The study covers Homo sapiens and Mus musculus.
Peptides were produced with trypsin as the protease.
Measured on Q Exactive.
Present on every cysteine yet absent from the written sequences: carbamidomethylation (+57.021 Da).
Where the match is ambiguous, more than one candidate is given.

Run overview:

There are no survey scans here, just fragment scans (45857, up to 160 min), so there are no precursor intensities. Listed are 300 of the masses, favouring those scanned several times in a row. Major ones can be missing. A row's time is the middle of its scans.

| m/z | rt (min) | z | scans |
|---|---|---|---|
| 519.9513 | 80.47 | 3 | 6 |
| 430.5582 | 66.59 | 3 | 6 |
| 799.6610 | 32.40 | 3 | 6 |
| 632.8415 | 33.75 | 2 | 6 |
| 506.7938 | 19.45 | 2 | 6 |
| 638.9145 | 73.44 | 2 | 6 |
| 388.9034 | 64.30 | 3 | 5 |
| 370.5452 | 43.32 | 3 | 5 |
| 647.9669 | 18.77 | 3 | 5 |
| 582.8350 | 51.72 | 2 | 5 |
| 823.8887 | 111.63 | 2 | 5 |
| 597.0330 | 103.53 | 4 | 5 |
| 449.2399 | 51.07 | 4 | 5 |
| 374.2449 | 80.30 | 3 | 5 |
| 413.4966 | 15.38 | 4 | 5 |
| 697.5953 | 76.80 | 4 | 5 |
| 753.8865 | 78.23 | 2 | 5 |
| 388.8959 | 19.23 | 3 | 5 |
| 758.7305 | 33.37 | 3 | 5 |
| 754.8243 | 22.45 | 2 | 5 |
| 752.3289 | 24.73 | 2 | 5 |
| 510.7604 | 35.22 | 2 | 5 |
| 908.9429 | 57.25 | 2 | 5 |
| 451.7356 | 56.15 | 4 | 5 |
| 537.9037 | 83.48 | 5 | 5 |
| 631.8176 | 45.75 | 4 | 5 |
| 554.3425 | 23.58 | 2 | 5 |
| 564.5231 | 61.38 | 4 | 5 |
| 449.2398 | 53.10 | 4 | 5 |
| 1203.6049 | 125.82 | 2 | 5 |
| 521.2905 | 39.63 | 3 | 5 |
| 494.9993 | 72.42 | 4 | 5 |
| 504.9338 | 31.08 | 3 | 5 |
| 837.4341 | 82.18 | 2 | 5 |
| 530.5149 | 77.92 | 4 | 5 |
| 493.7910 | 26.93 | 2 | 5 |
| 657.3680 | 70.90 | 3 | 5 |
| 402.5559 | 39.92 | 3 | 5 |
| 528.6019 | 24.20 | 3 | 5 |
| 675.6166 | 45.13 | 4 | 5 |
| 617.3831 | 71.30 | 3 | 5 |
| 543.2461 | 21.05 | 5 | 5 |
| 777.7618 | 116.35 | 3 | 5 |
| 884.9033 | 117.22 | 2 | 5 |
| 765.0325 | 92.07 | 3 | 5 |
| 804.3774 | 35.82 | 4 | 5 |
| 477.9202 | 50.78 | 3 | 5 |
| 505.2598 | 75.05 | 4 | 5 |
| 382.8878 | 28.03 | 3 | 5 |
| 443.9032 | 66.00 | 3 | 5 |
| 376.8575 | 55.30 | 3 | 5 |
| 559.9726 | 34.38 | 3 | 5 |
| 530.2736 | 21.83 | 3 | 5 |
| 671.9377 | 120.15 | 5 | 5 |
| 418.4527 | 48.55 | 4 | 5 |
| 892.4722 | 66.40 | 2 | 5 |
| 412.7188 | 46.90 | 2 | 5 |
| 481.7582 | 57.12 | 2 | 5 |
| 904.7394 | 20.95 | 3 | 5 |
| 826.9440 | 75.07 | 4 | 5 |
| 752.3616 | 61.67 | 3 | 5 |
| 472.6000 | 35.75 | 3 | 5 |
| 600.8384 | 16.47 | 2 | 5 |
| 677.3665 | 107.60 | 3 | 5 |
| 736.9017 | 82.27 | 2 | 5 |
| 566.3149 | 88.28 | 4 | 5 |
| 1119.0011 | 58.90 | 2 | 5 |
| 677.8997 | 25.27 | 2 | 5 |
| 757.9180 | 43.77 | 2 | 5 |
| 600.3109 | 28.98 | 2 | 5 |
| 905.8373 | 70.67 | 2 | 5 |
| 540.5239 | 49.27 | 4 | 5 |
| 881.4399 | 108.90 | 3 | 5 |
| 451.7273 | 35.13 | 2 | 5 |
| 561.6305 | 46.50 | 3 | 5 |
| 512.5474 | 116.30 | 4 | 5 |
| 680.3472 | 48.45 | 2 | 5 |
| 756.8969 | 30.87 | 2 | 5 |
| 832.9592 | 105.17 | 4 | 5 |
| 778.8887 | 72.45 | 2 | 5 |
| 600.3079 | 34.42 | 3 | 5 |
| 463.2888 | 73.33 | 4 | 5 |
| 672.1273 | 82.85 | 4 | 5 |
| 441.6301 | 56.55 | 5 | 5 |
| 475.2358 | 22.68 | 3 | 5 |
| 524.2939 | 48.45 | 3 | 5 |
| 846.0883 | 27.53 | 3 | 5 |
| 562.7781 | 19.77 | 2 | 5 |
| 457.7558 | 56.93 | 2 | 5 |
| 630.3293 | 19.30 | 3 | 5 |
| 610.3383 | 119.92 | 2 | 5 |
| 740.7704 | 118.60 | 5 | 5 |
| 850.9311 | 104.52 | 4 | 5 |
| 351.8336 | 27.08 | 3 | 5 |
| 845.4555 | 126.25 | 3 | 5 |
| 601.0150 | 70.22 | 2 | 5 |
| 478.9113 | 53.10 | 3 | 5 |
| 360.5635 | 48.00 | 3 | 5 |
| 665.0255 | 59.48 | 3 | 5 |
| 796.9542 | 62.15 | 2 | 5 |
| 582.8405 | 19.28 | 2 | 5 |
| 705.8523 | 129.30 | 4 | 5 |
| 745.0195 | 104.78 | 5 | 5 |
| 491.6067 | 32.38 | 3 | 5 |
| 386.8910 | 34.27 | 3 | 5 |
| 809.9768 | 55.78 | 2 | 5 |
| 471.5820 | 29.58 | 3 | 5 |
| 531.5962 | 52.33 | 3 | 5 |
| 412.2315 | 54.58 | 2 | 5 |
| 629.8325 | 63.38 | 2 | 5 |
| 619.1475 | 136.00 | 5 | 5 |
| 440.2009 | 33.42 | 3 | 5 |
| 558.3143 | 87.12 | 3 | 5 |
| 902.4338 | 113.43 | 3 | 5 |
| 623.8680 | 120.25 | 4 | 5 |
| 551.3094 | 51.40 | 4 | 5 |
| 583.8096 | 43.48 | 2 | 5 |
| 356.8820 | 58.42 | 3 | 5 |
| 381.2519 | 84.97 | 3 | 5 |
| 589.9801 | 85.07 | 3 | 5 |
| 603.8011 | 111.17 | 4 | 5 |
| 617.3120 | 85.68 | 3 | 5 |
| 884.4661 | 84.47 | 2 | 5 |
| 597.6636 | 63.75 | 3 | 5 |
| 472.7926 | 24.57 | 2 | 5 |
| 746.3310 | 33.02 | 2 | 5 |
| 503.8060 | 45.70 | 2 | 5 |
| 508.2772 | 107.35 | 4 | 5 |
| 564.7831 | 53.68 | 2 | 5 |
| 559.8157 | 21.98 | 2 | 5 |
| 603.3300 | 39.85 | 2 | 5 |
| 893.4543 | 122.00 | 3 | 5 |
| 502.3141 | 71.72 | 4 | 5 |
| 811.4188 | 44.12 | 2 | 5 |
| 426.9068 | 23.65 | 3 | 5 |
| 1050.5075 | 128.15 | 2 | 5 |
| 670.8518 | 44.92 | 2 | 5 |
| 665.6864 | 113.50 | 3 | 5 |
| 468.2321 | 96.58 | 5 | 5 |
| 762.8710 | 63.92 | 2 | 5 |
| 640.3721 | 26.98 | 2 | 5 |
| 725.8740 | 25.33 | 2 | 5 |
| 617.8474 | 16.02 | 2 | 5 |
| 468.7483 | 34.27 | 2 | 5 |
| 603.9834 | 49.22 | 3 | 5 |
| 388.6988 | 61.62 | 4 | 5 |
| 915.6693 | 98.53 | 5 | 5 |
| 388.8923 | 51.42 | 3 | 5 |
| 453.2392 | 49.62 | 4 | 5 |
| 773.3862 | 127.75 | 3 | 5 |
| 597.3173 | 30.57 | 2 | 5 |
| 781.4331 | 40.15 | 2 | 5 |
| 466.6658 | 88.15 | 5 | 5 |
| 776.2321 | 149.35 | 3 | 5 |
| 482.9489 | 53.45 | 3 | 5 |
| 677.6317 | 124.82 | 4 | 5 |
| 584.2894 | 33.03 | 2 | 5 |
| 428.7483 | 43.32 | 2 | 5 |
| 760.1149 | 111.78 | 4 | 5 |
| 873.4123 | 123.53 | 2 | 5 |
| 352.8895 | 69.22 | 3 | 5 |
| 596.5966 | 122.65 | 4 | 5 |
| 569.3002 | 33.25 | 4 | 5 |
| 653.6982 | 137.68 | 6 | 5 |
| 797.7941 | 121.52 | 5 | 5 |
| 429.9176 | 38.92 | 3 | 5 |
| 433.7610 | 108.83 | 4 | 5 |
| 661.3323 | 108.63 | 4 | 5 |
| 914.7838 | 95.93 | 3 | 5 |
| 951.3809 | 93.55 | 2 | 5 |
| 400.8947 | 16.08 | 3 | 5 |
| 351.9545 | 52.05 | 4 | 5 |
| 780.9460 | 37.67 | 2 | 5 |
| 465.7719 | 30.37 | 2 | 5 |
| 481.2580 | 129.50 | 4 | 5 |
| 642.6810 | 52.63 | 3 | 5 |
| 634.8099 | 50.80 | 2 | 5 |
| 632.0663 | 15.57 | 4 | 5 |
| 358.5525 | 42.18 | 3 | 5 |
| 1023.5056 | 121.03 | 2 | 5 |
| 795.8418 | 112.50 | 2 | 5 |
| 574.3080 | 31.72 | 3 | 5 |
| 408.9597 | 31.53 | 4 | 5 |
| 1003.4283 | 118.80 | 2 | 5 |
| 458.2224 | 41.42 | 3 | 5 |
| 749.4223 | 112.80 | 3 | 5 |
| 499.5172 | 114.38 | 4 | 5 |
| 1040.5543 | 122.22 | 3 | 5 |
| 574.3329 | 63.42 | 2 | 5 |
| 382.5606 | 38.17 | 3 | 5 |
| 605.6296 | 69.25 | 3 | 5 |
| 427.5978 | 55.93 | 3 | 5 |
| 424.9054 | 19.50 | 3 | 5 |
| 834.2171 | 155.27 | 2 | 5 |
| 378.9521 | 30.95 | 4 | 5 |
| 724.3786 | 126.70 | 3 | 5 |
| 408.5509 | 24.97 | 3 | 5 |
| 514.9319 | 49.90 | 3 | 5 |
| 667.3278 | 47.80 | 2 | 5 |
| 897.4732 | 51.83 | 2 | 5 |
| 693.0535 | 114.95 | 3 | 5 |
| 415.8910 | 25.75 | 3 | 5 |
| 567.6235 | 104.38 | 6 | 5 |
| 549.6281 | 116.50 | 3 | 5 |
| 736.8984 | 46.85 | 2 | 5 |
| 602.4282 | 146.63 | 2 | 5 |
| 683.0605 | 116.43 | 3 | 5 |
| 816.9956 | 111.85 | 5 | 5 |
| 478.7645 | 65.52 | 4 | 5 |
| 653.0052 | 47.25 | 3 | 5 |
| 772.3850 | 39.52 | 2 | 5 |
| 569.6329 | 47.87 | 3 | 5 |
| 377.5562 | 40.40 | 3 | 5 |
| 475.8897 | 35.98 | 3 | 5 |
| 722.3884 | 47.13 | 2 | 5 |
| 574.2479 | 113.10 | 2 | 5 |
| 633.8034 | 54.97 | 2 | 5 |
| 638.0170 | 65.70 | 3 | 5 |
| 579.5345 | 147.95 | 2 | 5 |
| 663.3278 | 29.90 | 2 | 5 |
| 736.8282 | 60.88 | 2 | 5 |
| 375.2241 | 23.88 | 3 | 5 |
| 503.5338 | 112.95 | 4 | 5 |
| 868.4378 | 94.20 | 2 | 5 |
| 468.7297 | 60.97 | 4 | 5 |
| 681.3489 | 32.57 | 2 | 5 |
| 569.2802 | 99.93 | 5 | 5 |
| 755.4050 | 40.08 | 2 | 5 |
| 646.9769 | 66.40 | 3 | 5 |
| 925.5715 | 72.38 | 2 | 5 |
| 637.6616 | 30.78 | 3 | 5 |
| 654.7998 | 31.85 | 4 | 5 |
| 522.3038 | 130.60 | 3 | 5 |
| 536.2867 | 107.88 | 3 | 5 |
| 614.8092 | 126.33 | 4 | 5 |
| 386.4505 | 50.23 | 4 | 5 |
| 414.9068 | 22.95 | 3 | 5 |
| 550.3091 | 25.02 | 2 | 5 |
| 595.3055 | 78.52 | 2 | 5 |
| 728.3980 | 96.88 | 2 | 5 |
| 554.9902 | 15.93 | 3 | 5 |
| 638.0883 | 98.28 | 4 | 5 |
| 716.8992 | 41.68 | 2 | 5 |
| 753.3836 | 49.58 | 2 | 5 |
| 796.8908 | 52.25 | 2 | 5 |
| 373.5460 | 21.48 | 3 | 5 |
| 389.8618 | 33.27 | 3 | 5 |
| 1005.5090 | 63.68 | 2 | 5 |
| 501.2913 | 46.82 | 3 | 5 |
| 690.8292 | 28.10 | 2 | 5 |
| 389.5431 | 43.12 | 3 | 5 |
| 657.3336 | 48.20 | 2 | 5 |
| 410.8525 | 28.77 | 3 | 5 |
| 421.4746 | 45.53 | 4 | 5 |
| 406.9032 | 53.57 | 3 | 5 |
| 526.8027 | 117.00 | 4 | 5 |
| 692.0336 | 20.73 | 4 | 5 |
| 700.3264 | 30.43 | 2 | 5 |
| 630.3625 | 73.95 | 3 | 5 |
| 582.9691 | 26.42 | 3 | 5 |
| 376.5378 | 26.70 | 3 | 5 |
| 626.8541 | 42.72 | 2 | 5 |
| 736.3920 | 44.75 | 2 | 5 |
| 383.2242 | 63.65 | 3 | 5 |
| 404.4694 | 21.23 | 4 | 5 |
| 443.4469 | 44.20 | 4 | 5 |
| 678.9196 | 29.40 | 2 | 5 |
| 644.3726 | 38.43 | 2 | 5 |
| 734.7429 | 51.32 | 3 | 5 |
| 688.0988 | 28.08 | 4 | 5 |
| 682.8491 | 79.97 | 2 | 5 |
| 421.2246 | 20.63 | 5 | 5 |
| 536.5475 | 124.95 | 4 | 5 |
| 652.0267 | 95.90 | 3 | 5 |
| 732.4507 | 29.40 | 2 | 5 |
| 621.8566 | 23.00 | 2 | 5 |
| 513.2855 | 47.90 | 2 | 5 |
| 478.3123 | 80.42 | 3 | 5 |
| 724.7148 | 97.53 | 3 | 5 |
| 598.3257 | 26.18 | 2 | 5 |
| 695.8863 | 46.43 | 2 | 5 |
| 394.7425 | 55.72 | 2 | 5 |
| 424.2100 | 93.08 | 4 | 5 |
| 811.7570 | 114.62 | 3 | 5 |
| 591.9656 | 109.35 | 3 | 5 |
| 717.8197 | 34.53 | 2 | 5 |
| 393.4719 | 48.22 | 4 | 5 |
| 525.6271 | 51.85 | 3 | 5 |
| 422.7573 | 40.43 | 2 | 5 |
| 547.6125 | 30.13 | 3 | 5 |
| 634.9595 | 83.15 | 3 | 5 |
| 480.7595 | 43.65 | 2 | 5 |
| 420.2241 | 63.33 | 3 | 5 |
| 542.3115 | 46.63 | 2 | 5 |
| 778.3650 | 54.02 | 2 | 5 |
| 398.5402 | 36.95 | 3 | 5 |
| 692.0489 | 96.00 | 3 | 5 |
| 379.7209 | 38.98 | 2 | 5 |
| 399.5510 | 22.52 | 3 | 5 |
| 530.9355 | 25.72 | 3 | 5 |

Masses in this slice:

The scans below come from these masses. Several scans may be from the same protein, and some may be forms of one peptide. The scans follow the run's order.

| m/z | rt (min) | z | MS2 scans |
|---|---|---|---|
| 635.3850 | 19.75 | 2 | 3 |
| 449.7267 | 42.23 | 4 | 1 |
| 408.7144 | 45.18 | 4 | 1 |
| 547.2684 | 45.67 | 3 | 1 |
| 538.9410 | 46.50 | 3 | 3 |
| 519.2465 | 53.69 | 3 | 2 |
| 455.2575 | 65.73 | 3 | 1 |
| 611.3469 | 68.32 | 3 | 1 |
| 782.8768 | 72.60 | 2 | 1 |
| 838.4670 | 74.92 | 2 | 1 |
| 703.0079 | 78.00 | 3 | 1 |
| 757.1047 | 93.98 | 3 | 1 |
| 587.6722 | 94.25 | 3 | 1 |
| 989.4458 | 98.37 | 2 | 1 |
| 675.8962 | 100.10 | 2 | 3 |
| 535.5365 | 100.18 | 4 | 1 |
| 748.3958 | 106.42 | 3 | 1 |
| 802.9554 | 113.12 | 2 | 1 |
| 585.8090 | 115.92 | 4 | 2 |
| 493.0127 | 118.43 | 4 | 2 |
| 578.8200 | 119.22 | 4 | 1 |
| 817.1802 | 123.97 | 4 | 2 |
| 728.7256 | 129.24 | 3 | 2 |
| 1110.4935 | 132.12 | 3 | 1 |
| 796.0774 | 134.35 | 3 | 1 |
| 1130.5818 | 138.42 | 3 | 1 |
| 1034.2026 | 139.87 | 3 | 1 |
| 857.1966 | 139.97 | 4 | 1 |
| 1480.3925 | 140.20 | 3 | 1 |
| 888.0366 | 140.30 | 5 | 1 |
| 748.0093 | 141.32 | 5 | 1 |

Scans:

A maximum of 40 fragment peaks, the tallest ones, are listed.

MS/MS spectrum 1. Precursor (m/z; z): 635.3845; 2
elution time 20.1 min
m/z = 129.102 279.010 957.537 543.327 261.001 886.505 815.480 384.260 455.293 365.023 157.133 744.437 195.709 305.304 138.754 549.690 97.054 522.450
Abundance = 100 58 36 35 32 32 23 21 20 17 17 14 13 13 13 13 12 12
Fragment ions: 744.44 -> y7, 815.48 -> y8 +A, 886.51 -> y9 +A, 957.54 -> y10 +A, 543.33 -> y11++ +K, 384.26 -> b4, 455.29 -> b5 +A, 129.10 -> y1-H2O, 157.13 -> a2
Match: ALKAAAAAQKQAK
Assignment confidence: highly likely

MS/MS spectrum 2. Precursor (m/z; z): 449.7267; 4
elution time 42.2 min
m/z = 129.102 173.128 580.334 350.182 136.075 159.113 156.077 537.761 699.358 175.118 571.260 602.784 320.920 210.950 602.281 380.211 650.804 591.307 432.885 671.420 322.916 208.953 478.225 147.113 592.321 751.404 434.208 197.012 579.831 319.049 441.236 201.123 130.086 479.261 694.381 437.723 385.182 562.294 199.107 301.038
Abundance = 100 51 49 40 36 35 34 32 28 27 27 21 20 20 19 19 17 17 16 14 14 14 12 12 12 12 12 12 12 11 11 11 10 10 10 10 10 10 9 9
Fragment ions: 175.12 -> y1 +R, 380.21 -> y6++, 437.72 -> y7++ +D, 537.76 -> y9++ +AE, 602.28 -> y10++ +E, 650.80 -> y11++ +P, 434.21 -> y11+++, 479.26 -> b5-NH3, 602.78 -> y10++ isotope
Match: QKAPAPEAEDEEVARR
Assignment confidence: highly likely

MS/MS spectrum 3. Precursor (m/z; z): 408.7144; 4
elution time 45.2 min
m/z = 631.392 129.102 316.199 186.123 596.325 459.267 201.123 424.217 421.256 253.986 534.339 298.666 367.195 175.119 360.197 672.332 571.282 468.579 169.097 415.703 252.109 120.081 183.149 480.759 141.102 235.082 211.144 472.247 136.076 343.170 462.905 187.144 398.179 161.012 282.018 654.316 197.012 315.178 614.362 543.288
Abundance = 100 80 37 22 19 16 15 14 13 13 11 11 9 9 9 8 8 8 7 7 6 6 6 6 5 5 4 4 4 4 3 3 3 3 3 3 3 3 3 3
Fragment ions: 175.12 -> y1 +R, 360.20 -> y3 +NA, 459.27 -> y4 +V, 596.33 -> y5 +H, 298.67 -> y5++, 367.20 -> y6++ +H, 424.22 -> y7++ +N, 480.76 -> y8++ +L, 468.58 -> y12+++, 571.28 -> b5, 672.33 -> b6 +T, 462.91 -> b12+++, 343.17 -> y3-NH3, 415.70 -> y7-NH3++, 472.25 -> y8-NH3++, 654.32 -> b6-H2O, 201.12 -> a2, 543.29 -> a5
Match: DIRGETLNHHVNAR
Assignment confidence: almost certain

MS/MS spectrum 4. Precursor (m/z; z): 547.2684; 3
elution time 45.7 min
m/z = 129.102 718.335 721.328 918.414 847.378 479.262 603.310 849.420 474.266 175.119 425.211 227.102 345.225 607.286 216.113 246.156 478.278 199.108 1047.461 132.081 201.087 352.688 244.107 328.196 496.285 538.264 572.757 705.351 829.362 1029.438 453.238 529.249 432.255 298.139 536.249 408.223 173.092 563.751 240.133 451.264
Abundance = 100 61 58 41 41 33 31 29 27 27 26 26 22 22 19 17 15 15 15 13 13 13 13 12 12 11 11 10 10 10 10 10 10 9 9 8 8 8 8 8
Fragment ions: 175.12 -> y1 +R, 246.16 -> y2 +A, 345.23 -> y3 +V, 474.27 -> y4 +E, 603.31 -> y5 +E, 718.34 -> y6 +D, 847.38 -> y7 +E, 918.41 -> y8 +A, 1047.46 -> y9 +E, 572.76 -> y10++ +P, 328.20 -> b3 +QKA, 496.29 -> b5 +PA, 829.36 -> y7-H2O, 1029.44 -> y9-H2O, 563.75 -> y10-H2O++, 240.13 -> b2-NH3, 408.22 -> b4-NH3, 478.28 -> b5-H2O, 479.26 -> b5-NH3, 705.35 -> b7-NH3, 352.69 -> b7-H2O++, 173.09 -> internal EA-CO, 199.11 -> internal PE-CO, 201.09 -> internal EA, 227.10 -> internal PE, 298.14 -> internal APE
Match: QKAPAPEAEDEEVAR
Assignment confidence: almost certain

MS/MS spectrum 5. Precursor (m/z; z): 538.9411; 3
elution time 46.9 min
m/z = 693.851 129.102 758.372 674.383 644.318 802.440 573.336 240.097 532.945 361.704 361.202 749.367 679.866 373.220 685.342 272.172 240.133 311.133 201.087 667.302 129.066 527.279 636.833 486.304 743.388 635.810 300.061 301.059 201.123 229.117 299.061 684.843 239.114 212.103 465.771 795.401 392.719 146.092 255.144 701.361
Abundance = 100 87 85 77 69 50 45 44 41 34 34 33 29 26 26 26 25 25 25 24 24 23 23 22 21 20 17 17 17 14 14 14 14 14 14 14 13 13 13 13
Fragment ions: no assignments
Match: unassigned

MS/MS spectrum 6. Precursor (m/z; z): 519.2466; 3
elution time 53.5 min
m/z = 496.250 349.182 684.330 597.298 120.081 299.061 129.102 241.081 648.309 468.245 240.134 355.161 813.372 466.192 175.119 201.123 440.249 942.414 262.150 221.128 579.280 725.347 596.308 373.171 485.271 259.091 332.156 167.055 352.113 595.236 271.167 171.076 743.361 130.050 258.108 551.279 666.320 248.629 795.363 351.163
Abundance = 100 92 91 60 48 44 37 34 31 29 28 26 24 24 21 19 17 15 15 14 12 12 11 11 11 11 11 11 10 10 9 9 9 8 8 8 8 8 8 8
Fragment ions: 175.12 -> y1 +R, 262.15 -> y2 +S, 349.18 -> y3 +S, 496.25 -> y4 +F, 248.63 -> y4++, 597.30 -> y5 +T, 684.33 -> y6 +S, 813.37 -> y7 +E, 942.41 -> y8 +E, 373.17 -> b3 +EKD, 743.36 -> b6 +IQE, 332.16 -> y3-NH3, 666.32 -> y6-H2O, 795.36 -> y7-H2O, 240.13 -> b2-H2O, 355.16 -> b3-H2O, 468.25 -> b4-H2O, 596.31 -> b5-H2O, 725.35 -> b6-H2O, 241.08 -> internal EE-H2O, 258.11 -> internal QE, 259.09 -> internal EE, 485.27 -> internal KDIQ, 120.08 -> immonium F
Match: EKDIQEESTFSSR
Assignment confidence: almost certain

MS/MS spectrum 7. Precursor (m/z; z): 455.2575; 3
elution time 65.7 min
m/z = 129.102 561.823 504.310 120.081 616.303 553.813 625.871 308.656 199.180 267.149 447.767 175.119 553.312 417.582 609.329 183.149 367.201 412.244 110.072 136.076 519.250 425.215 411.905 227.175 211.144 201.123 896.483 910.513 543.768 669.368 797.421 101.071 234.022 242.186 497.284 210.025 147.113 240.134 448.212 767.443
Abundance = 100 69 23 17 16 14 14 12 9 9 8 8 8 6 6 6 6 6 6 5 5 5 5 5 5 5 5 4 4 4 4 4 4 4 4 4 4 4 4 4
Fragment ions: 175.12 -> y1 +R, 425.22 -> y3 +SY, 553.31 -> y4 +K, 767.44 -> y6 +TL, 896.48 -> y7 +E, 553.81 -> y9++ +PL, 609.33 -> y10-H2O++, 240.13 -> b2-H2O, 136.08 -> immonium Y
Match: KEPLETLKSYR
Assignment confidence: highly likely

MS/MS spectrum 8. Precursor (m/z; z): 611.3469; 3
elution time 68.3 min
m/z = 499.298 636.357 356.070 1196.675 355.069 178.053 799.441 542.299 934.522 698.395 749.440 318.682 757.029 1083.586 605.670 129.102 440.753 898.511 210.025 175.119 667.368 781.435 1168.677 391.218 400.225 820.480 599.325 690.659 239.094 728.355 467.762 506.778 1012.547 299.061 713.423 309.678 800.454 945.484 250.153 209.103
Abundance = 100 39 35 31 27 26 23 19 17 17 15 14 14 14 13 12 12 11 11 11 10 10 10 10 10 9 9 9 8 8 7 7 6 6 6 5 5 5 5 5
Fragment ions: 175.12 -> y1 +R, 499.30 -> y5, 250.15 -> y5++, 636.36 -> y6 +H, 318.68 -> y6++, 749.44 -> y7 +L, 820.48 -> y8 +A, 934.52 -> y9 +N, 467.76 -> y9++, 542.30 -> b5, 599.33 -> b6 +G, 698.40 -> b7 +V, 799.44 -> b8 +T, 400.23 -> b8++, 898.51 -> b9 +V, 1012.55 -> b10 +N, 506.78 -> b10++, 1083.59 -> b11 +A, 1196.68 -> b12 +L, 667.37 -> b13++ +H, 781.44 -> b8-H2O, 391.22 -> b8-H2O++, 440.75 -> b9-H2O++, 1168.68 -> a12, 605.67 -> parent-NH3+++
Match: RLQGSGVTVNALHPGVAR
Assignment confidence: almost certain

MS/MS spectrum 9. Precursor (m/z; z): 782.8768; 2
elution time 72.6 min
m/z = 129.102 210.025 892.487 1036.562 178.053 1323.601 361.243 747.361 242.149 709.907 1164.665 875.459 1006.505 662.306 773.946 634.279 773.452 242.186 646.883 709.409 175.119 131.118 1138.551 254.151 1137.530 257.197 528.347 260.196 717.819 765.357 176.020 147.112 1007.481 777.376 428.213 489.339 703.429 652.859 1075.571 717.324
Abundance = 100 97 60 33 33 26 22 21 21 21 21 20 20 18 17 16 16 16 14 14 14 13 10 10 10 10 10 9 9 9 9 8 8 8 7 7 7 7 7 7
Fragment ions: 175.12 -> y1 +R, 634.28 -> y5, 747.36 -> y6 +L, 875.46 -> y7 +K, 1006.51 -> y8 +M, 1137.53 -> y9 +M, 1323.60 -> y11 +GE, 662.31 -> y11++, 242.15 -> b2 +LQ, 428.21 -> b4 +GE, 717.32 -> y12-H2O++, 717.82 -> y12-NH3++
Match: LQGEMMKLSEENR
Assignment confidence: almost certain
Likely also present: ASIKKGEDFVKTLK [z=2] - 147.11 -> y1, 260.20 -> y2, 361.24 -> y3, 489.34 -> y4, 528.35 -> b5, 1036.56 -> y9, 1075.57 -> b10, 1164.67 -> y10

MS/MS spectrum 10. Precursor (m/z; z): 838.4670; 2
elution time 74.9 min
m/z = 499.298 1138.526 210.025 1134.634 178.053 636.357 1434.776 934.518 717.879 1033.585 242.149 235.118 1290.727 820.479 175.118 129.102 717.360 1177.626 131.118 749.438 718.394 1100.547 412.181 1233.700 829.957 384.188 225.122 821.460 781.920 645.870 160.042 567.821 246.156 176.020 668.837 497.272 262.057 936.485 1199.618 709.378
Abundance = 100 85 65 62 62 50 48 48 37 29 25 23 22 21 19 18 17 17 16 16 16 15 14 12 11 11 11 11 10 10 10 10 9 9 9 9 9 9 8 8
Compared with scan 8, the neutral mass is about 156.10 Da lighter. Recurring here: that scan's y1, y5, y6, y7, y8 and y9.
Fragment ions: 175.12 -> y1 +R, 246.16 -> y2 +A, 499.30 -> y5 +PGV, 636.36 -> y6 +H, 749.44 -> y7 +L, 820.48 -> y8 +A, 934.52 -> y9 +N, 1033.59 -> y10 +V, 1134.63 -> y11 +T, 567.82 -> y11++, 1233.70 -> y12 +V, 1290.73 -> y13 +G, 645.87 -> y13++, 1434.78 -> y15 +GS, 781.92 -> y16++ +Q, 242.15 -> b2 +LQ, 1177.63 -> b12, 709.38 -> y15-NH3++, 225.12 -> b2-NH3, 829.96 -> parent-NH3++, 235.12 -> internal HP
Match: LQGSGVTVNALHPGVAR
Assignment confidence: almost certain

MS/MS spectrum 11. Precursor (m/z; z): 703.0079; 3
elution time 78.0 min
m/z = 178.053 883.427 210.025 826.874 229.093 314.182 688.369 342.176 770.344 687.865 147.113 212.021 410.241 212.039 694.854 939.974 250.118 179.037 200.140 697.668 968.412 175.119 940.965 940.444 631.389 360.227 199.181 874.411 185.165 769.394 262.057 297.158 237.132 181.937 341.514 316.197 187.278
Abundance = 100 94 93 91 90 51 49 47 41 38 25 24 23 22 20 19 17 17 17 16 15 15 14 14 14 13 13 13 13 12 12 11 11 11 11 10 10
Fragment ions: 147.11 -> y1 +K, 360.23 -> y4 +AAA, 770.34 -> y13++, 826.87 -> y14++ +L, 883.43 -> y15++ +I, 939.97 -> y16++ +I, 229.09 -> b3 +GGN, 342.18 -> b4 +I, 874.41 -> b15++, 200.14 -> y2-H2O, 314.18 -> a4
Match: GGNIILACRDMEKCEAAAK
Assignment confidence: highly likely

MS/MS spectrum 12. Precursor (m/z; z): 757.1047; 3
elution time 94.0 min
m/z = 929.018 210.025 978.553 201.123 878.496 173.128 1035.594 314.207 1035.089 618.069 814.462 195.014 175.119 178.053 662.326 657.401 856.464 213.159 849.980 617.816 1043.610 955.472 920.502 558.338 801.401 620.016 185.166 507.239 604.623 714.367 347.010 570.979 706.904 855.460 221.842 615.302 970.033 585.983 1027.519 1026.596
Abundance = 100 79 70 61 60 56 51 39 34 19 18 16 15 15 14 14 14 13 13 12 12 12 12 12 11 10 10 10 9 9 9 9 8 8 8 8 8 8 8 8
Fragment ions: 175.12 -> y1 +R, 814.46 -> y15++, 849.98 -> y16++ +A, 878.50 -> y17++ +G, 929.02 -> y18++ +T, 978.55 -> y19++ +V, 1035.09 -> y20++ +I, 201.12 -> b2 +TV, 314.21 -> b3 +I, 970.03 -> b20++, 920.50 -> y18-NH3++, 173.13 -> a2, 185.17 -> internal VI-CO, 213.16 -> internal VI, 1035.59 -> y20++ isotope
Match: TVIVTGANTGIGKQTALELARR
Assignment confidence: highly likely

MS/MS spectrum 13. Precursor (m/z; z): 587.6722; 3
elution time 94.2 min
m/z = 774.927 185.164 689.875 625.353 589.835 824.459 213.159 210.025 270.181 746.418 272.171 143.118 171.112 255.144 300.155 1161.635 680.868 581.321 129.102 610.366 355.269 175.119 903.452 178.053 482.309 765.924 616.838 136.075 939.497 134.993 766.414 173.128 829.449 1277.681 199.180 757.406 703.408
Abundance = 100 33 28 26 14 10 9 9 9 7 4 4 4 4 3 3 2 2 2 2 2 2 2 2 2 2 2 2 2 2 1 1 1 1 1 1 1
Fragment ions: 175.12 -> y1 +R, 272.17 -> y2 +P, 482.31 -> y4 +PL, 610.37 -> y5 +Q, 589.84 -> y10++, 625.35 -> y11++ +A, 689.88 -> y12++ +E, 746.42 -> y13++ +L, 774.93 -> y14++ +G, 824.46 -> y15++ +V, 213.16 -> b2 +LV, 270.18 -> b3 +G, 255.14 -> y2-NH3, 1161.64 -> y10-NH3, 581.32 -> y10-NH3++, 616.84 -> y11-NH3++, 680.87 -> y12-H2O++, 765.92 -> y14-H2O++, 766.41 -> y14-NH3++, 185.16 -> a2, 143.12 -> internal GL-CO, 171.11 -> internal GL, 300.16 -> internal GLE
Match: LVGLEAPSVREQPLPR
Assignment confidence: almost certain

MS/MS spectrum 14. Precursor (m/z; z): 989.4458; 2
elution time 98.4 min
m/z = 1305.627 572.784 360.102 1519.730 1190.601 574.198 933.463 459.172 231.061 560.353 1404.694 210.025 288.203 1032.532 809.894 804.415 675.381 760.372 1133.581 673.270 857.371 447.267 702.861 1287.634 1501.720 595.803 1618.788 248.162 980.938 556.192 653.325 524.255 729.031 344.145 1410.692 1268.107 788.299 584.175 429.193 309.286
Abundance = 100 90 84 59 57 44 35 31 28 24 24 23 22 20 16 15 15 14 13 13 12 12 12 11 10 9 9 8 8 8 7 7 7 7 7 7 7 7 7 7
Fragment ions: no assignments
Match: none found

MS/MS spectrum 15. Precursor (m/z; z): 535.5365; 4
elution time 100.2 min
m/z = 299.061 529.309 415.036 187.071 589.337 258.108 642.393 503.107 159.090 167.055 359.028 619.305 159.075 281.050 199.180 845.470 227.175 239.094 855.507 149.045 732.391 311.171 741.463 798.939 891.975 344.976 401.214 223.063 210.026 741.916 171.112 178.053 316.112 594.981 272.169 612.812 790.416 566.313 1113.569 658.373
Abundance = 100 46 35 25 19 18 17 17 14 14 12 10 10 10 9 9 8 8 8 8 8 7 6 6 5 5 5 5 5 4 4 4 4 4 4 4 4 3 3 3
Fragment ions: 529.31 -> y4, 642.39 -> y5 +I, 741.46 -> y6 +V, 855.51 -> y7 +N, 741.92 -> y12++, 798.94 -> y13++ +N, 891.98 -> y14++ +W, 594.98 -> y14+++, 187.07 -> b2 +AD, 258.11 -> b3 +A, 612.81 -> y10-NH3++, 790.42 -> y13-NH3++, 159.08 -> a2, 159.09 -> immonium W
Match: ADAVWNKIQEENVIPREK
Assignment confidence: almost certain

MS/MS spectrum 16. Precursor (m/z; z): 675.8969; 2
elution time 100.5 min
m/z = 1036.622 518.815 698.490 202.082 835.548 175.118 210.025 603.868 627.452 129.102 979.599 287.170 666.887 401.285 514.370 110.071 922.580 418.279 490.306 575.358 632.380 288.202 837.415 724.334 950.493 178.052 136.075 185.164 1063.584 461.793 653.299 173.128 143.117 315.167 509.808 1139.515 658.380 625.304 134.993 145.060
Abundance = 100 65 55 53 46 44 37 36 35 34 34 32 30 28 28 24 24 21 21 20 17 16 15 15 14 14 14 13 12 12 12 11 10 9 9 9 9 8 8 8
Fragment ions: 175.12 -> y1 +R, 288.20 -> y2 +L, 401.29 -> y3 +L, 514.37 -> y4 +L, 627.45 -> y5 +L, 698.49 -> y6 +A, 835.55 -> y7 +H, 418.28 -> y7++, 922.58 -> y8 +S, 461.79 -> y8++, 979.60 -> y9 +G, 490.31 -> y9++, 1036.62 -> y10 +G, 518.82 -> y10++, 575.36 -> y11++ +L, 603.87 -> y12++ +G, 632.38 -> y13++ +G, 145.06 -> b2 +SG, 202.08 -> b3 +G, 315.17 -> b4 +L, 653.30 -> b8, 724.33 -> b9 +A, 837.42 -> b10 +L, 950.49 -> b11 +L, 1063.58 -> b12 +L, 509.81 -> y10-H2O++, 287.17 -> a4, 625.30 -> a8, 666.89 -> parent-H2O++, 110.07 -> immonium H
Match: SGGLGGSHALLLLR
Assignment confidence: almost certain

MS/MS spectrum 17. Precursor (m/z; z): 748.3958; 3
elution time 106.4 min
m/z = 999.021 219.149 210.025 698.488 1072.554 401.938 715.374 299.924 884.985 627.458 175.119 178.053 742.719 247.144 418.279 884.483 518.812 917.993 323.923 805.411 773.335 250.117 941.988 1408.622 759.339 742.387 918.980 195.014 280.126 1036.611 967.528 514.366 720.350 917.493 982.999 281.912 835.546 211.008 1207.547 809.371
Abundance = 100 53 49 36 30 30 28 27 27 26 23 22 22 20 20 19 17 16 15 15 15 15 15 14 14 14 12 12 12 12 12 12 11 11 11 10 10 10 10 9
Against scan 16, this peptide measures about 892.39 Da heavier. Recurring here: that scan's y1, y4, y5, y6, y7, y7++, y10 and y10++. Moved by the same mass: scan 16's b4 to 1207.55 (b11 here).
Fragment ions: 175.12 -> y1 +R, 514.37 -> y4 +LLL, 627.46 -> y5 +L, 698.49 -> y6 +A, 835.55 -> y7 +H, 418.28 -> y7++, 1036.61 -> y10 +GGS, 518.81 -> y10++, 884.48 -> y17++, 941.99 -> y18++ +D, 999.02 -> y19++ +N, 1072.55 -> y20++ +F, 715.37 -> y20+++, 247.14 -> b2 +VF, 1207.55 -> b11, 1408.62 -> b14 +GGS, 773.34 -> b15++ +H, 219.15 -> a2, 742.39 -> parent-H2O+++, 742.72 -> parent-NH3+++, 884.99 -> y17++ isotope
Match: VFNDTCRSGGLGGSHALLLLR
Assignment confidence: almost certain

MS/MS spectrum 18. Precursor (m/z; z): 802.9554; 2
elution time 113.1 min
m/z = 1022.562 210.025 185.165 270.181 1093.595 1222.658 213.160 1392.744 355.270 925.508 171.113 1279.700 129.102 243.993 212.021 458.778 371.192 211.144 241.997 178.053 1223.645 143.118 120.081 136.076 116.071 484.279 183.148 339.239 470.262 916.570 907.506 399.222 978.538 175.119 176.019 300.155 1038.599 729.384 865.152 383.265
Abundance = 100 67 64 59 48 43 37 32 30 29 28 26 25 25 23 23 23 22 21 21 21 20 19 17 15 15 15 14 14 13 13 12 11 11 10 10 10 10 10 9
Against scan 13, this peptide measures about 156.10 Da lighter. Recurring here: scan 13's b2 and b3. Moved by the same mass: that scan's y2 to 116.07 (y1 here).
Fragment ions: 116.07 -> y1 +P, 925.51 -> y8, 1022.56 -> y9 +P, 1093.60 -> y10 +A, 1392.74 -> y13 +GLE, 213.16 -> b2 +LV, 270.18 -> b3 +G, 383.27 -> b4 +L, 1279.70 -> b12, 211.14 -> y2-H2O, 907.51 -> y8-H2O, 185.17 -> a2, 355.27 -> a4, 143.12 -> internal GL-CO, 171.11 -> internal GL, 300.16 -> internal GLE, 371.19 -> internal GLEA, 399.22 -> internal VGLE
Match: LVGLEAPSVREQPLP
Assignment confidence: almost certain

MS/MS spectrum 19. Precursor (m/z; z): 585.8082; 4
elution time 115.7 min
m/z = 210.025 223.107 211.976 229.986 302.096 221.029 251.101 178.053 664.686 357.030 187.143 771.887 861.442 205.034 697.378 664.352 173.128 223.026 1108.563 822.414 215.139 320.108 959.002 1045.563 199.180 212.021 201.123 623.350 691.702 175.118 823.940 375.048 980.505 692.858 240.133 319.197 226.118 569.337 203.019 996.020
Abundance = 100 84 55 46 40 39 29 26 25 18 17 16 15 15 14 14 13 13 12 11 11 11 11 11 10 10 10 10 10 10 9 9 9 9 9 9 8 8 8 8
Fragment ions: 319.20 -> y3 +TAK, 569.34 -> y5 +HL, 861.44 -> y7 +YE, 1045.56 -> y9 +AL, 823.94 -> y15++, 996.02 -> y18++ +SEK, 664.35 -> y18+++, 697.38 -> y19+++ +V, 251.10 -> b2 +SY, 201.12 -> y2-NH3, 223.11 -> a2, 664.69 -> y18+++ isotope
Match: SYVSEKDVTSAKALYEHLTAK
Assignment confidence: highly likely

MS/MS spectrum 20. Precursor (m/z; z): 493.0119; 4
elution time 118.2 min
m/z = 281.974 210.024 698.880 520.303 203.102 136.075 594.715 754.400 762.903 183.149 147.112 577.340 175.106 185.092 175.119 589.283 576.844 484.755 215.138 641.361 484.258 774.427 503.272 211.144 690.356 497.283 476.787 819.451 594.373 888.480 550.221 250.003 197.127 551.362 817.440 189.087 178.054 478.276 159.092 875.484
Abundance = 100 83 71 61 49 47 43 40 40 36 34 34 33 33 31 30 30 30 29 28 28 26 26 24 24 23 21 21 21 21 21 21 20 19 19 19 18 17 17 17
Fragment ions: 147.11 -> y1 +K, 476.79 -> y8++, 520.30 -> y9++ +S, 576.84 -> y10++ +L, 641.36 -> y11++ +E, 698.88 -> y12++ +D, 762.90 -> y13++ +Q, 819.45 -> y14++ +L, 203.10 -> b2 +TT, 754.40 -> y13-NH3++, 185.09 -> b2-H2O, 175.11 -> a2
Match: TTELQDELSHLRSQIAK
Assignment confidence: highly likely

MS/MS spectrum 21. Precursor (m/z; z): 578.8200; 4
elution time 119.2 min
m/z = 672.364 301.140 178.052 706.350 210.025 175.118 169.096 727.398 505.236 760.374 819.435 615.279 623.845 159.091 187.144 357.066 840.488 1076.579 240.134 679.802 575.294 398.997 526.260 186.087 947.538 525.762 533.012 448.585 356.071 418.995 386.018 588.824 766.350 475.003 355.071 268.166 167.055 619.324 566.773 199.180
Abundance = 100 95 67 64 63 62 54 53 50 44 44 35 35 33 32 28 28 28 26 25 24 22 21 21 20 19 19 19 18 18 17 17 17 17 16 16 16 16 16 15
Fragment ions: 175.12 -> y1 +R, 619.32 -> y5, 706.35 -> y6 +S, 819.44 -> y7 +I, 947.54 -> y8 +K, 1076.58 -> y9 +E, 623.85 -> y11++ +AV, 672.36 -> y12++ +P, 448.59 -> y12+++, 727.40 -> b6, 840.49 -> b7 +L, 268.17 -> internal PAV
Match: KVIEEQLEPAVEKISIMAER
Assignment confidence: almost certain

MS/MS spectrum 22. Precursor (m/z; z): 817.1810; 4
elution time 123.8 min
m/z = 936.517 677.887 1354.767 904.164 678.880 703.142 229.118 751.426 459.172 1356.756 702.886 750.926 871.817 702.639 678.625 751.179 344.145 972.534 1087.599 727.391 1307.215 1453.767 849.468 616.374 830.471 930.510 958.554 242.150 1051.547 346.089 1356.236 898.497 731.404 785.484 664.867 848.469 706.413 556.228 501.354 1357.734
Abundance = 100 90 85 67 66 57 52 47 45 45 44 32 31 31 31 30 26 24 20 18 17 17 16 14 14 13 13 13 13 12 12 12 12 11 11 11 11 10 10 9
Fragment ions: 501.35 -> y4, 616.37 -> y5 +D, 731.40 -> y6 +D, 830.47 -> y7 +V, 958.55 -> y8 +K, 1087.60 -> y9 +E, 1354.77 -> y12 +PGI, 677.89 -> y12++, 848.47 -> y15++ +QNV, 1051.55 -> y18++ +KDY, 1307.22 -> y23++, 871.82 -> y23+++, 904.16 -> y24+++ +P, 936.52 -> y25+++ +P, 229.12 -> b2 +LD, 344.15 -> b3 +D, 459.17 -> b4 +D, 556.23 -> b5 +P, 346.09 -> internal DDD
Match: LDDDPPPSTLLKDYQNVPGIEKVDDVVKR
Assignment confidence: almost certain

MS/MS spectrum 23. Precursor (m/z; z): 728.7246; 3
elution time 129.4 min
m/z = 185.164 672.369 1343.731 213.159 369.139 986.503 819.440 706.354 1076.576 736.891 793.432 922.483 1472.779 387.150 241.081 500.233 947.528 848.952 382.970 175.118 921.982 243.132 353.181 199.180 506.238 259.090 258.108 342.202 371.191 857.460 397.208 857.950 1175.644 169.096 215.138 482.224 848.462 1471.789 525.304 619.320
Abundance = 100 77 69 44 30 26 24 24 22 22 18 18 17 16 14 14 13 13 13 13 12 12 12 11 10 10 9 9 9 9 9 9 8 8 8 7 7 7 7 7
Against scan 21, the neutral mass is about 128.10 Da lighter. Shared peaks include scan 21's y1, y5, y6, y7, y8, y9 and y12++.
Fragment ions: 175.12 -> y1 +R, 506.24 -> y4 +MAE, 619.32 -> y5 +I, 706.35 -> y6 +S, 819.44 -> y7 +I, 947.53 -> y8 +K, 1076.58 -> y9 +E, 1175.64 -> y10 +V, 1343.73 -> y12 +PA, 672.37 -> y12++, 1472.78 -> y13 +E, 736.89 -> y13++, 793.43 -> y14++ +L, 857.46 -> y15++ +Q, 921.98 -> y16++ +E, 986.50 -> y17++ +E, 213.16 -> b2 +VI, 342.20 -> b3 +E, 848.46 -> y15-H2O++, 848.95 -> y15-NH3++, 185.16 -> a2, 169.10 -> internal PA, 215.14 -> internal IE-CO, 241.08 -> internal EE-H2O, 243.13 -> internal IE, 258.11 -> internal EQ, 259.09 -> internal EE, 353.18 -> internal EQL-H2O, 369.14 -> internal EEQ-H2O, 371.19 -> internal EQL, 387.15 -> internal EEQ, 397.21 -> internal EPAV, 500.23 -> internal IEEQ, 525.30 -> internal PAVEK, 922.48 -> y16++ isotope
Match: VIEEQLEPAVEKISIMAER
Assignment confidence: almost certain

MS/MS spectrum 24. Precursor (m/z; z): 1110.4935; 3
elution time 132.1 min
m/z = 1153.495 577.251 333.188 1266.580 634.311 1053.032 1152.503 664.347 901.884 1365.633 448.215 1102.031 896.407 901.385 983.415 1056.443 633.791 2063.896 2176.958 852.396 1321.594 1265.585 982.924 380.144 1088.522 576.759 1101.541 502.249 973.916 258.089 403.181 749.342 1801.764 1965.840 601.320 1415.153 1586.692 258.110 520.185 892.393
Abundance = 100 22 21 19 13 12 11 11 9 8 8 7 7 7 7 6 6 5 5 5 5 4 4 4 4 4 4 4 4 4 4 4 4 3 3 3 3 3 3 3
Fragment ions: 333.19 -> y3 +SAR, 448.22 -> y4 +N[+0.9840], 634.31 -> y6 +SV, 749.34 -> y7 +D, 896.41 -> y8 +F, 1056.44 -> y9 +C, 1153.50 -> y10 +P, 577.25 -> y10++, 1266.58 -> y11 +I, 633.79 -> y11++, 1365.63 -> y12 +V, 852.40 -> b8, 1321.59 -> b12, 1801.76 -> b16, 901.39 -> b16++, 982.92 -> b17++ +Y, 2063.90 -> b18 +V, 2176.96 -> b19 +I, 892.39 -> b16-H2O++, 973.92 -> b17-H2O++, 258.09 -> internal PC, 258.11 -> internal QE, 380.14 -> internal YTD, 520.19 -> internal PCFD, 901.88 -> b16++ isotope
Match: GMQELGVHPDQETYTDYVIPCFDSVN[+0.9840]SAR
Assignment confidence: highly likely

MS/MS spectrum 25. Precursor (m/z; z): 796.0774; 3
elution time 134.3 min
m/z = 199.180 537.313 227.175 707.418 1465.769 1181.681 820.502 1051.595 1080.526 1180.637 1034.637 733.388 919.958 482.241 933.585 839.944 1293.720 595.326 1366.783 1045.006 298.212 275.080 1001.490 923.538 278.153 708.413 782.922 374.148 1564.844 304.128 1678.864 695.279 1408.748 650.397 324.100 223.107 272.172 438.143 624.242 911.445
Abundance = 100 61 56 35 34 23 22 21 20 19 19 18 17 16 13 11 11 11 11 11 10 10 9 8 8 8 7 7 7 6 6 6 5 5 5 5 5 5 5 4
Fragment ions: 278.15 -> y2 +MK, 482.24 -> y4 +GF, 595.33 -> y5 +L, 708.41 -> y6 +I, 923.54 -> y8 +SK, 1051.60 -> y10 +GA, 1180.64 -> y11 +E, 1293.72 -> y12 +I, 1408.75 -> y13 +D, 1465.77 -> y14 +G, 733.39 -> y14++, 1564.84 -> y15 +V, 782.92 -> y15++, 839.94 -> y16++ +N, 919.96 -> y17++ +C, 1001.49 -> y18++ +Y, 1045.01 -> y19++ +S, 1080.53 -> y20++ +A, 227.18 -> b2 +LI, 298.21 -> b3 +A, 911.45 -> y17-NH3++, 199.18 -> a2, 275.08 -> internal CN, 324.10 -> internal YC, 374.15 -> internal CNV, 438.14 -> internal YCN
Match: LIASYCNVGDIEGASKILGFMK
Assignment confidence: almost certain
Likely also present: LLGQFTLIGIPPAPR [z=2] - 272.17 -> y2, 537.31 -> y5, 650.40 -> y6, 707.42 -> y7, 820.50 -> y8, 933.59 -> y9, 1034.64 -> y10, 1366.78 -> y13

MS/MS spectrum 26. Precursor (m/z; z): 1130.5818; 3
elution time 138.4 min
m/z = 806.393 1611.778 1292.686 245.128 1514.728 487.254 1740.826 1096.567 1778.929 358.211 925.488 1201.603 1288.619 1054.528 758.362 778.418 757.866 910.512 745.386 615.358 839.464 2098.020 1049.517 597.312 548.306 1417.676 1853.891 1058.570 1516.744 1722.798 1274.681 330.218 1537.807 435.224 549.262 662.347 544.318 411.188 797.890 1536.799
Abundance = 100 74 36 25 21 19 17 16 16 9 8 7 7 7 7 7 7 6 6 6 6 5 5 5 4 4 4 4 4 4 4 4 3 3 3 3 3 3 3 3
Fragment ions: 544.32 -> y4, 615.36 -> y5 +A, 778.42 -> y6 +Y, 925.49 -> y7 +F, 1054.53 -> y8 +E, 1201.60 -> y9 +F, 1288.62 -> y10 +S, 1417.68 -> y11 +E, 1514.73 -> y12 +P, 757.87 -> y12++, 1611.78 -> y13 +P, 806.39 -> y13++, 1740.83 -> y14 +E, 1853.89 -> y15 +I, 2098.02 -> y17 +PF, 1049.52 -> y17++, 435.22 -> b4, 548.31 -> b5 +L, 839.46 -> b7 +KY, 910.51 -> b8 +A, 1096.57 -> b10 +GE, 597.31 -> b11++ +P, 1292.69 -> b12 +V, 1536.80 -> b14 +PF, 1778.93 -> b16 +IE, 797.89 -> y13-NH3++, 1722.80 -> y14-H2O, 1274.68 -> b12-H2O, 245.13 -> internal PF, 358.21 -> internal PFI, 411.19 -> internal PPES, 487.25 -> internal PFIE, 758.36 -> y12++ isotope, 1537.81 -> b14 isotope
Match: YASLLKYAGEPVPFIEPPESFEFYAQQLR
Assignment confidence: highly likely

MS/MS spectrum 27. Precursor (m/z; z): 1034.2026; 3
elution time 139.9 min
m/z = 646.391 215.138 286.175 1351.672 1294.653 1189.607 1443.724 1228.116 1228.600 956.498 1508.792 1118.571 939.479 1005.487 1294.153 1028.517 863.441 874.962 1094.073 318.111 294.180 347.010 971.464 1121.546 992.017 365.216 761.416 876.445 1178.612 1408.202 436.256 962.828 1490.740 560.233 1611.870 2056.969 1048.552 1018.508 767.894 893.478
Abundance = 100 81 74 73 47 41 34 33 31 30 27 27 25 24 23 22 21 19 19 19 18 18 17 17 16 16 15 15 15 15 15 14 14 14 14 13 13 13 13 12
Fragment ions: no assignments
Match: no reliable match

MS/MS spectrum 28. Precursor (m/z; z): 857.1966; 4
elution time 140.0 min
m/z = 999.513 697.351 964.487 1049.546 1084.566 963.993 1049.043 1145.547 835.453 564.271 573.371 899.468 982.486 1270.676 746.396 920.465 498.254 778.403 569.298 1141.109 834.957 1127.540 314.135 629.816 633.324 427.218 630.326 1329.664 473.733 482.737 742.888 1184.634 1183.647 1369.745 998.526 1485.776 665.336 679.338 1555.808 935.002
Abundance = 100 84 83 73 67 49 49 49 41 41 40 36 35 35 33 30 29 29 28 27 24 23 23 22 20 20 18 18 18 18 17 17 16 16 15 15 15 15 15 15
Fragment ions: 573.37 -> y5, 998.53 -> y8 +YFD, 1183.65 -> y10 +GK, 1270.68 -> y11 +S, 1369.75 -> y12 +V, 742.89 -> y13++ +D, 1555.81 -> y14 +A, 778.40 -> y14++, 834.96 -> y15++ +L, 899.47 -> y16++ +E, 963.99 -> y17++ +E, 999.51 -> y18++ +A, 1049.04 -> y19++ +V, 1084.57 -> y20++ +A, 1141.11 -> y21++ +L, 314.14 -> b3 +SPE, 427.22 -> b4 +L, 498.25 -> b5 +A, 569.30 -> b6 +A, 697.35 -> b7 +Q, 982.49 -> b10 +PST, 1145.55 -> b11 +Y, 1329.66 -> b13 +LA, 679.34 -> b7-H2O, 1127.54 -> b11-H2O, 633.32 -> internal PSTYLA, 835.45 -> y15++ isotope, 964.49 -> y17++ isotope, 1049.55 -> y19++ isotope
Match: SPELAAQPSTYLAVAEELADVSGKYFDGLKQK
Assignment confidence: almost certain

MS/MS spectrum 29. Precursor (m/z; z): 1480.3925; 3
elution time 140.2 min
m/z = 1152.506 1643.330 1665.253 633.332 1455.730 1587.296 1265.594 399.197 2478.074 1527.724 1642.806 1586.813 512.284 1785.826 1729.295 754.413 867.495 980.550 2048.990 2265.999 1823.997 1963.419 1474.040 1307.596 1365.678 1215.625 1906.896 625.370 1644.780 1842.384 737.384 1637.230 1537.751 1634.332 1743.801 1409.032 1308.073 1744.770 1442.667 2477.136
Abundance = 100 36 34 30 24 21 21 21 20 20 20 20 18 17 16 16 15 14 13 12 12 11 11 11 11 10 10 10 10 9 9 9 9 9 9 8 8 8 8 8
Fragment ions: 633.33 -> y6, 1152.51 -> y10, 1265.59 -> y11 +I, 1527.72 -> y13 +YV, 1743.80 -> y15 +TD, 1906.90 -> y16 +Y, 2266.00 -> y19 +Q[+0.9840]ET, 2478.07 -> y21 +PD, 1308.07 -> y22++ +H, 1442.67 -> y25++ +LGV, 1665.25 -> y29++, 1729.30 -> y30++ +K, 1785.83 -> y31++ +L, 1842.38 -> y32++ +I, 1963.42 -> y34++ +IE, 399.20 -> b4, 512.28 -> b5 +I, 625.37 -> b6 +I, 754.41 -> b7 +E, 867.50 -> b8 +I, 980.55 -> b18++, 1215.63 -> b22++, 1455.73 -> b26++, 1643.33 -> b29++ +YVI, 737.38 -> b7-NH3, 1634.33 -> b29-H2O++, 1474.04 -> parent-NH3+++
Match: NVQGIIEILKGMQELGVHPDQ[+0.9840]ETYTDYVIPCFDSVNSAR at M+2
Assignment confidence: highly likely

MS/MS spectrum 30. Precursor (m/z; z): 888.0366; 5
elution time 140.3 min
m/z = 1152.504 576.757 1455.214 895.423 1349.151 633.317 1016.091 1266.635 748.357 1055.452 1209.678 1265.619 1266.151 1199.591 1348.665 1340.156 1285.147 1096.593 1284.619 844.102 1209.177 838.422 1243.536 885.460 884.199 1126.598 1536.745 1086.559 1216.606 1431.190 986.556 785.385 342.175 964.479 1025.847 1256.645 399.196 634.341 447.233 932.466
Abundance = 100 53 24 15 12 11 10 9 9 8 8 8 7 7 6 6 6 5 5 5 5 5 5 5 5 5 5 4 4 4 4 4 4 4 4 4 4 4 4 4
Fragment ions: 447.23 -> y4, 748.36 -> y7 +DSV, 895.42 -> y8 +F, 1055.45 -> y9 +C, 1152.50 -> y10 +P, 576.76 -> y10++, 342.18 -> b3 +NVQ, 399.20 -> b4 +G, 844.10 -> b23+++, 1455.21 -> b26++ +YTD, 1536.75 -> b27++ +Y, 1256.65 -> b23-H2O++
Match: NVQGIIEILKGMQELGVHPDQETYTDYVIPCFDSVNSAR
Assignment confidence: highly likely

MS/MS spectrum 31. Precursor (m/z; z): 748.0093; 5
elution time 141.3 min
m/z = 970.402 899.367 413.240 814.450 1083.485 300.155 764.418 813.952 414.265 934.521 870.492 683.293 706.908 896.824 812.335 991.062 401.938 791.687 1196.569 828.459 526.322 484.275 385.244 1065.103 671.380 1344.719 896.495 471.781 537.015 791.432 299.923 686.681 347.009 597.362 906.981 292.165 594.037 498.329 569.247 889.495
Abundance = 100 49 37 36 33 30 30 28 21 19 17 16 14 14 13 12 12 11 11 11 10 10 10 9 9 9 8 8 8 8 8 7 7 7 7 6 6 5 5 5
Fragment ions: 414.27 -> y7++, 471.78 -> y8++ +D, 671.38 -> y12++, 706.91 -> y13++ +A, 764.42 -> y14++ +D, 813.95 -> y15++ +V, 870.49 -> y16++ +L, 934.52 -> y17++ +Q, 991.06 -> y18++ +L, 896.50 -> y24+++, 814.45 -> y15++ isotope, 896.82 -> y24+++ isotope
Match: LANQFAIYKPVTDFFLQLVDAGKVDDARALLQR
Assignment confidence: highly likely
Likely also present: GLELIASENFCSR [z=2] - 300.16 -> b3, 413.24 -> b4, 526.32 -> b5, 569.25 -> y4, 597.36 -> b6, 683.29 -> y5, 812.34 -> y6, 899.37 -> y7, 970.40 -> y8, 1083.49 -> y9, 1196.57 -> y10

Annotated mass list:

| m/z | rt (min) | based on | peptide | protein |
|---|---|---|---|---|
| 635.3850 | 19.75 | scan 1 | ALKAAAAAQKQAK | MRPS15 |
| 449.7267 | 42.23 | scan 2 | QKAPAPEAEDEEVARR | RDH13 |
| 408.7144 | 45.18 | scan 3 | DIRGETLNHHVNAR | RDH13 |
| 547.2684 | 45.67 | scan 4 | QKAPAPEAEDEEVAR | RDH13 |
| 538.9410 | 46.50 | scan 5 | unassigned | - |
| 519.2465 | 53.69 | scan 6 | EKDIQEESTFSSR | LRPPRC |
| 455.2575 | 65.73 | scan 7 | KEPLETLKSYR | MTARC1 (or a close relative) |
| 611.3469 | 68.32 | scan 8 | RLQGSGVTVNALHPGVAR | RDH13 |
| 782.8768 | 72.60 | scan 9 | LQGEMMKLSEENR | VAPA |
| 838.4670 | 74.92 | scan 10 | LQGSGVTVNALHPGVAR | RDH13 |
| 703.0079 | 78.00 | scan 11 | GGNIILACRDMEKCEAAAK | RDH13 |
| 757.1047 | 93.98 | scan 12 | TVIVTGANTGIGKQTALELARR | RDH13 |
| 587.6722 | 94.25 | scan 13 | LVGLEAPSVREQPLPR | RDH13 |
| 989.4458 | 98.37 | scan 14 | unassigned | - |
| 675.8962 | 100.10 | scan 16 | SGGLGGSHALLLLR | LRPPRC |
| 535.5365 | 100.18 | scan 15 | ADAVWNKIQEENVIPREK | LRPPRC |
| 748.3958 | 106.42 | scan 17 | VFNDTCRSGGLGGSHALLLLR | LRPPRC |
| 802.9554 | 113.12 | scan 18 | LVGLEAPSVREQPLP | RDH13 |
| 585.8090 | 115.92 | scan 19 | SYVSEKDVTSAKALYEHLTAK | LRPPRC |
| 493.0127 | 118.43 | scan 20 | TTELQDELSHLRSQIAK | MTFR1L |
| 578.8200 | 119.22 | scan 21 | KVIEEQLEPAVEKISIMAER | LRPPRC |
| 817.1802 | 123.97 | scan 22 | LDDDPPPSTLLKDYQNVPGIEKVDDVVKR | MRPS15 |
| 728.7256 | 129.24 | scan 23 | VIEEQLEPAVEKISIMAER | LRPPRC |
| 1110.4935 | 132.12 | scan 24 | GMQELGVHPDQETYTDYVIPCFDSVN[+0.9840]SAR | LRPPRC |
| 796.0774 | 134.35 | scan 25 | LIASYCNVGDIEGASKILGFMK | LRPPRC |
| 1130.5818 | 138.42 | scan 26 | YASLLKYAGEPVPFIEPPESFEFYAQQLR | LRPPRC |
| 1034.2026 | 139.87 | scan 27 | unassigned | - |
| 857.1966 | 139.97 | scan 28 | SPELAAQPSTYLAVAEELADVSGKYFDGLKQK | RDH13 |
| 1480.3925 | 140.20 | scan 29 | NVQGIIEILKGMQELGVHPDQ[+0.9840]ETYTDYVIPCFDSVNSAR at M+2 | LRPPRC |
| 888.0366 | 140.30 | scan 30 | NVQGIIEILKGMQELGVHPDQETYTDYVIPCFDSVNSAR | LRPPRC |
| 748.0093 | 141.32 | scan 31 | LANQFAIYKPVTDFFLQLVDAGKVDDARALLQR | LRPPRC |

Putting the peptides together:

- Scans 1 and 22: 2 peptides of Small ribosomal subunit protein uS15m (MRPS15, P82914). These scans cover residues 63-91 and 226-238 of its 257 residues.
- Scans 2, 3, 4, 8, 10, 11, 12, 13, 18 and 28: 10 peptides of Retinol dehydrogenase 13 (RDH13, Q8NBN7). These scans cover residues 40-94, 217-234, 263-308 and 316-331 of its 331 residues.
- Scans 6, 15, 16, 17, 19, 21, 23, 24, 25, 26, 29, 30 and 31: 12 peptides of Leucine-rich PPR motif-containing protein, mitochondrial (LRPPRC, P42704). These scans cover residues 65-77, 108-128, 203-224, 454-492, 974-991, 1224-1276, 1327-1347 and 1359-1387 of its 1394 residues.